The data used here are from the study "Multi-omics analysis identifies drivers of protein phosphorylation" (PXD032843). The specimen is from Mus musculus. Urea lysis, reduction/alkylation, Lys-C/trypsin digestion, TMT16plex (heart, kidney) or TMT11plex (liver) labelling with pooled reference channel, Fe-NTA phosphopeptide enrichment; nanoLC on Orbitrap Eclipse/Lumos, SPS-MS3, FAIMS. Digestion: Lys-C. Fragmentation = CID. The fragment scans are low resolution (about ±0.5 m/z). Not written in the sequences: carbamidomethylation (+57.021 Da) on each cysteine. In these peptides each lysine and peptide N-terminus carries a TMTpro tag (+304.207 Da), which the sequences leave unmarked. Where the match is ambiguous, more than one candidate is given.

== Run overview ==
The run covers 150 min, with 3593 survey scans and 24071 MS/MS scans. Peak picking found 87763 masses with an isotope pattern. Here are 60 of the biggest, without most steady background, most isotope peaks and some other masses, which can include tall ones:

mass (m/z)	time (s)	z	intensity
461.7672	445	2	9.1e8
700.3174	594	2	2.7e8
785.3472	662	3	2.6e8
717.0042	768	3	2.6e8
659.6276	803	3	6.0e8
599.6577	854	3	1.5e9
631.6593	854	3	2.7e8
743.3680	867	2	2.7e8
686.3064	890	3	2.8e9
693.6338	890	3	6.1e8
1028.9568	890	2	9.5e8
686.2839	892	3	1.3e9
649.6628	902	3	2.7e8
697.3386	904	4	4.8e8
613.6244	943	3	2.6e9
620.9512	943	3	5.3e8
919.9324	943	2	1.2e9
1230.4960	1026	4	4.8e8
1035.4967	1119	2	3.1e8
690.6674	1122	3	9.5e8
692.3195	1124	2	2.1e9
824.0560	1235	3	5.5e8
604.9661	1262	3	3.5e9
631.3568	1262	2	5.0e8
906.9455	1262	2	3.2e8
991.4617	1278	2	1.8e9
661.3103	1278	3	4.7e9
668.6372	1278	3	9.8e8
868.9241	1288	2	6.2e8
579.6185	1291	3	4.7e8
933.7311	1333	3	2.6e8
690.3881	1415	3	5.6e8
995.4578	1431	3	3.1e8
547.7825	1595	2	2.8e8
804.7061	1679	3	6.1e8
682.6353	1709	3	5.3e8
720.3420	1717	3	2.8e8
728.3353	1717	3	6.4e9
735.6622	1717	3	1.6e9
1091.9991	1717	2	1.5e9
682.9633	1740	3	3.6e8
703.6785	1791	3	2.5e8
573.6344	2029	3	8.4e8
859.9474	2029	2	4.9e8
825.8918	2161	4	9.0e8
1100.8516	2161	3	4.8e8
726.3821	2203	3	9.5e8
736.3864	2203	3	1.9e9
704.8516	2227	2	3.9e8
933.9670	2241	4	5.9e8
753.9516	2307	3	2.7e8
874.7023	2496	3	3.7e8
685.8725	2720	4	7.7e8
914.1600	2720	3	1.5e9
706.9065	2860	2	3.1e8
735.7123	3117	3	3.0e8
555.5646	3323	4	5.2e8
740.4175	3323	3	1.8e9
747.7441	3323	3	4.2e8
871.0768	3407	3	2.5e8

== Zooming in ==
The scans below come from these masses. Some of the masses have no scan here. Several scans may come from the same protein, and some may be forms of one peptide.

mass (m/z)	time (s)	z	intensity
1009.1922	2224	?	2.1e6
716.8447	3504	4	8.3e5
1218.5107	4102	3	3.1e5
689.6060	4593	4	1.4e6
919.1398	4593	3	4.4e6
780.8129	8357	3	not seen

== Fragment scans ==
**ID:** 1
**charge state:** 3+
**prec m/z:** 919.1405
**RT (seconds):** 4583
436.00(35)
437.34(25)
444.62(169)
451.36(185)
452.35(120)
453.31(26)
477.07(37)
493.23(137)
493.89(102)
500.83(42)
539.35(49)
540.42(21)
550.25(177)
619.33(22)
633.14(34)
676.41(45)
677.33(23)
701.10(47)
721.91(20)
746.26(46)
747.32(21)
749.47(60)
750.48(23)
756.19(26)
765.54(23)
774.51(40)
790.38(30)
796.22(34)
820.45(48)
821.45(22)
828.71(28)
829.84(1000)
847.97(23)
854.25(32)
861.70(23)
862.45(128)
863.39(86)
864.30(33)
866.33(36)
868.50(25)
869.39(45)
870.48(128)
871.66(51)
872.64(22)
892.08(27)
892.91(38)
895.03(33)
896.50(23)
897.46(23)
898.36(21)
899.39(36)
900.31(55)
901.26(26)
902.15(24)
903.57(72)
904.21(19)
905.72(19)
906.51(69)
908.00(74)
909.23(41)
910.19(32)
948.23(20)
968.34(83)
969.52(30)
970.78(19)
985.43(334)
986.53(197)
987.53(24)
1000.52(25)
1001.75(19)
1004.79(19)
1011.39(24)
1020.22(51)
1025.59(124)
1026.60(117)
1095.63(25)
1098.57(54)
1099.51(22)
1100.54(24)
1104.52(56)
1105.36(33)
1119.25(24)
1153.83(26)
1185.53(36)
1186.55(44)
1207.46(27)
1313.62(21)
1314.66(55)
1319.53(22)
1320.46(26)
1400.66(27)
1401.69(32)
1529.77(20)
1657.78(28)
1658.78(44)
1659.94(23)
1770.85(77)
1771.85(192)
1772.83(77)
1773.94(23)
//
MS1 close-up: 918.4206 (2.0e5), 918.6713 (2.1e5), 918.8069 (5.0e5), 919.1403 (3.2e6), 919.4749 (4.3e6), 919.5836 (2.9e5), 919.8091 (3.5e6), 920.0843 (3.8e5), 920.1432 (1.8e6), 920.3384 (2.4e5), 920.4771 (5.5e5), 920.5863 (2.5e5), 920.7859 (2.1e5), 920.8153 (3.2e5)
Proposed peptide: FSPLLYCQSQELPNGS[Phospho]VK (high, 99%)
Protein: Na(+)/H(+) exchange regulatory cofactor NHE-RF3 (Pdzk1, Q9JIL4)
Matched peaks: 444.62 [y5^2 or y6-H3PO4^2], 451.36 [y1], 493.23 [y6^2], 500.83 [y7-H3PO4^2], 539.35 [b2], 540.42 [b2 iso1], 550.25 [y2], 619.33 [y3-H3PO4], 676.41 [y4-H3PO4], 677.33 [y4-H3PO4 iso1], 721.91 [y10^2], 749.47 [b4], 750.48 [b4 iso1], 774.51 [y4], 790.38 [y5-H3PO4], 829.84 [b11^2], 862.45 [b5], 863.39 [b5 iso1], 870.48 [y5-H2O], 871.66 [y5-H2O iso1], 968.34 [y6-NH3], 969.52 [y6-NH3 iso1], 985.43 [y6], 986.53 [y6 iso1], 1000.52 [y7-H3PO4], 1025.59 [b6], 1098.57 [y7], 1099.51 [y7 iso1], 1185.53 [b7], 1313.62 [b8], 1400.66 [b9], 1657.78 [b11], 1770.85 [b12]

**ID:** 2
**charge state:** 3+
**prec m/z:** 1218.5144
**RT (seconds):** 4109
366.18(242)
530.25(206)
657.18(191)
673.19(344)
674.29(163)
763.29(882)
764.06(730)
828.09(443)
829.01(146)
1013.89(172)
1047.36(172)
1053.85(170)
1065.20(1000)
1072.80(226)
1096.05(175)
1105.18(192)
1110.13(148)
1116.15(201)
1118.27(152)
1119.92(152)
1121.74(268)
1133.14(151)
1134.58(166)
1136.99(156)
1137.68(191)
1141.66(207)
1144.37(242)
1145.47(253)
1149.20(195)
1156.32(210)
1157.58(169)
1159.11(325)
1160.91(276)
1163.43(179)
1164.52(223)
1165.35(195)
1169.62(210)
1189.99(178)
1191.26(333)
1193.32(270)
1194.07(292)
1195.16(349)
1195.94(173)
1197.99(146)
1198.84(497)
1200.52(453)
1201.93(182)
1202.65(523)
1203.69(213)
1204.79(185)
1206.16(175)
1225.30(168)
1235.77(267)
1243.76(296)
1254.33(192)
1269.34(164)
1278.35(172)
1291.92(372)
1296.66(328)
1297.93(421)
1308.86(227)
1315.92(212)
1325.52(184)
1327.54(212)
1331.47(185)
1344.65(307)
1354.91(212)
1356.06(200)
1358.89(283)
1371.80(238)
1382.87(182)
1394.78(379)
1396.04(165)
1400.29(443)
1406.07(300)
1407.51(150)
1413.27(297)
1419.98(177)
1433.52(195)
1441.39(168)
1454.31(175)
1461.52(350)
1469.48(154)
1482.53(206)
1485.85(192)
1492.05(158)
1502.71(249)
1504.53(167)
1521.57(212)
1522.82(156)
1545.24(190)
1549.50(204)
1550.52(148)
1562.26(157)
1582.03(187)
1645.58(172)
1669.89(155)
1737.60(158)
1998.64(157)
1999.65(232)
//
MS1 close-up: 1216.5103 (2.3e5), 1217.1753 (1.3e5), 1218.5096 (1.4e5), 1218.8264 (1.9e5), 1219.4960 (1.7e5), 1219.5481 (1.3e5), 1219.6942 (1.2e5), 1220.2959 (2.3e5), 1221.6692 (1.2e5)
Proposed peptide: not identified

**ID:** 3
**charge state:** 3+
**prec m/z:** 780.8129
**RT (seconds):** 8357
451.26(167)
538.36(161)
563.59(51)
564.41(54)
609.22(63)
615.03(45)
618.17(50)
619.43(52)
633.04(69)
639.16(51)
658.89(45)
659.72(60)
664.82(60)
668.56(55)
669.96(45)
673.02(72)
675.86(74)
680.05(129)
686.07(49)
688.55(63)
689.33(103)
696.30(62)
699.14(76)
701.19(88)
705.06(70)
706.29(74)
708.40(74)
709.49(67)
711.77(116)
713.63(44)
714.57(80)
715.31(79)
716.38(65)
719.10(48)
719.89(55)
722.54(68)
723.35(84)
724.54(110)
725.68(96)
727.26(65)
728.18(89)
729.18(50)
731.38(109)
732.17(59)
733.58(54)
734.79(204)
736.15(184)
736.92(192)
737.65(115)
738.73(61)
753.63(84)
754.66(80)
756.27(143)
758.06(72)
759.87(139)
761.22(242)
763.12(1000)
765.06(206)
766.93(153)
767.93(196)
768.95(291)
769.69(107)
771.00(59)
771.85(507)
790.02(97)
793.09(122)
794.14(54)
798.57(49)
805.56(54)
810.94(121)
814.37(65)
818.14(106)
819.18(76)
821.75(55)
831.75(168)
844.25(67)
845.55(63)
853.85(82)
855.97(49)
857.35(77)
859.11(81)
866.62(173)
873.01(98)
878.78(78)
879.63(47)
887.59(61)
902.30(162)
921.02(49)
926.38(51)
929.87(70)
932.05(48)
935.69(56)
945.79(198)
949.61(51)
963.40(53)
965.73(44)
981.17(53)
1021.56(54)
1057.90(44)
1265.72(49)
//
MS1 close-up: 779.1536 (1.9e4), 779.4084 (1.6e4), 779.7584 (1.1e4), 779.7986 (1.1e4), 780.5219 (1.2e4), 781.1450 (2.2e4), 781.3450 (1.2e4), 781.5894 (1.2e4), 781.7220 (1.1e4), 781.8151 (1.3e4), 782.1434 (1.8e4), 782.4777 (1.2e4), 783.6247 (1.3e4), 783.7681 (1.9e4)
Proposed peptide: GMTLVTPLQLLLFASK (fairly high, 90%)
Protein: ATP-dependent RNA helicase A (Dhx9, O70133)
Matched peaks: 451.26 [y1], 538.36 [y2], 680.05 [b10^2], 689.33 [b4-H2O], 736.92 [b11^2], 756.27 [y4], 767.93 [y11^2], 793.09 [b12^2], 866.62 [b13^2], 902.30 [b14^2], 945.79 [b15^2]

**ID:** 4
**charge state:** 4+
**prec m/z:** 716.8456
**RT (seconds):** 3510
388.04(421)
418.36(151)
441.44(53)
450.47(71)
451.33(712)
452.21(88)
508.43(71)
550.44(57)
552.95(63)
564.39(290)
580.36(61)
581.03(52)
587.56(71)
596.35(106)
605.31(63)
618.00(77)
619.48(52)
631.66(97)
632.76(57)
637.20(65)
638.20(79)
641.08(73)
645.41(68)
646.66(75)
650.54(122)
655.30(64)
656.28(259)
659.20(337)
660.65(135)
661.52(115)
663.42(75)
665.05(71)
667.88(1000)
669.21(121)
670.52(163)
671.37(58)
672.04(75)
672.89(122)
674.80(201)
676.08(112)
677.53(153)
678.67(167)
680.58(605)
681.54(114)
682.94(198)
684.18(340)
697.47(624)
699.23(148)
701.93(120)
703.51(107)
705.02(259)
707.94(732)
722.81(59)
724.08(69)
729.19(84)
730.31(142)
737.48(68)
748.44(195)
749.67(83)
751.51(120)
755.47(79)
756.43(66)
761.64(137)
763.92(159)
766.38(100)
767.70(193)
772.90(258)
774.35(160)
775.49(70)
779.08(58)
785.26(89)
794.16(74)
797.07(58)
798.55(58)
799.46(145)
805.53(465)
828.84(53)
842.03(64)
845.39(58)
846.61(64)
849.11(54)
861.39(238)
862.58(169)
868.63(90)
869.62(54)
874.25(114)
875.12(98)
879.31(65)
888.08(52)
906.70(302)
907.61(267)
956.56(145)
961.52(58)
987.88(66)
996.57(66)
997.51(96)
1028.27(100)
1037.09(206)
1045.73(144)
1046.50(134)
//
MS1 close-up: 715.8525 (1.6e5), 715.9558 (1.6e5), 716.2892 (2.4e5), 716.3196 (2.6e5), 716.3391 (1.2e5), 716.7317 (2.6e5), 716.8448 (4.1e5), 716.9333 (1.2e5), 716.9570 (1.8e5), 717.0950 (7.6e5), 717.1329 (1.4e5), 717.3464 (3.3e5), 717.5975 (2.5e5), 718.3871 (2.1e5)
Proposed peptide: LPSDEDES[Phospho]GTEESDNTPLLK (medium, 65%); alternatively LPSDEDESGT[Phospho]EESDNTPLLK (very low, 10%); alternatively LPS[Phospho]DEDESGTEESDNTPLLK (very low, 10%)
Too few site-determining ions to place the modification firmly.
Protein: Kinase D-interacting substrate of 220 kDa (Kidins220, E9Q9B7)
Matched peaks (top candidate): 388.04 [y4^2], 418.36 [b1], 451.33 [y1], 452.21 [y1 iso1], 564.39 [y2], 677.53 [y3], 772.90 [b11^2], 774.35 [y4], 775.49 [y4 iso1], 888.08 [y13^2], 961.52 [b6], 1045.73 [b17-H3PO4^2 or b16^2]

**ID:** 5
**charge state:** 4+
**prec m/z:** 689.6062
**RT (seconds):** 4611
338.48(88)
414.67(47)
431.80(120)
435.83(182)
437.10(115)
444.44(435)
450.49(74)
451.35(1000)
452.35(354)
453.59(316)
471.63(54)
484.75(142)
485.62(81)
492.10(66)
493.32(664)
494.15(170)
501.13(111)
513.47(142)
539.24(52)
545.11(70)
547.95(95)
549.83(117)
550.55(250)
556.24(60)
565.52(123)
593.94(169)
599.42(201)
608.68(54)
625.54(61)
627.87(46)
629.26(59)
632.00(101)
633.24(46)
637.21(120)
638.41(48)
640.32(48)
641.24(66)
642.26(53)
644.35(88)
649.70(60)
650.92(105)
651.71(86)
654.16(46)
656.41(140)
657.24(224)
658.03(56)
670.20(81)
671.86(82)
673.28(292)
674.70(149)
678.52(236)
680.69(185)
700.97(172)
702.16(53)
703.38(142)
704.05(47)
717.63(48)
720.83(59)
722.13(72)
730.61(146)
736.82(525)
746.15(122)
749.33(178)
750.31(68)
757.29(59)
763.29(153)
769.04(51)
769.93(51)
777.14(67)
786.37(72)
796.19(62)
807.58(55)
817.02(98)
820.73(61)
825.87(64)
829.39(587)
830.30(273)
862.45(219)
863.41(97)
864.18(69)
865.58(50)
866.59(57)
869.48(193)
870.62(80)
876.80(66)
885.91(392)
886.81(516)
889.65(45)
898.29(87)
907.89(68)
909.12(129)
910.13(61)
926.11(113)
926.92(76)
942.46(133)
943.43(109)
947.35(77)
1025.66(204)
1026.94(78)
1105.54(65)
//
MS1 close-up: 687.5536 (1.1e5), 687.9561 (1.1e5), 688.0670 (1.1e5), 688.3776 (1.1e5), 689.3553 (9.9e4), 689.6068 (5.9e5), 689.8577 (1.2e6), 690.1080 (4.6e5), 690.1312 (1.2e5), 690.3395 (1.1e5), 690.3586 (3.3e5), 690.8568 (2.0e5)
The same neutral mass as scan 1, at another charge and at about the same time. Shared peaks include that scan's b4, b5, b6, b11^2, y1, y2, y6^2 and y10^2.
Proposed peptide: FSPLLYCQSQELPNGS[Phospho]VK (high, 99%)
Protein: Na(+)/H(+) exchange regulatory cofactor NHE-RF3 (Pdzk1, Q9JIL4)
Matched peaks: 444.44 [y6-H3PO4^2], 451.35 [y1], 493.32 [y6^2], 539.24 [b2], 550.55 [y2], 678.52 [y9^2], 700.97 [b9^2], 722.13 [y10^2], 749.33 [b4], 750.31 [b4 iso1], 817.02 [y12-H3PO4^2], 829.39 [b11^2], 862.45 [b5], 863.41 [b5 iso1], 885.91 [b12^2], 1025.66 [b6]

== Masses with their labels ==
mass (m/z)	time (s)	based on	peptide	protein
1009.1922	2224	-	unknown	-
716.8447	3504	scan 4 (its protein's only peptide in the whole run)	LPSDEDES[Phospho]GTEESDNTPLLK (site uncertain)	Kidins220 (rests on one peptide)
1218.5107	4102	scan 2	unknown	-
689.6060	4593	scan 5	FSPLLYCQSQELPNGS[Phospho]VK	Pdzk1
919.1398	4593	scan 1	FSPLLYCQSQELPNGS[Phospho]VK	Pdzk1
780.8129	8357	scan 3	GMTLVTPLQLLLFASK	Dhx9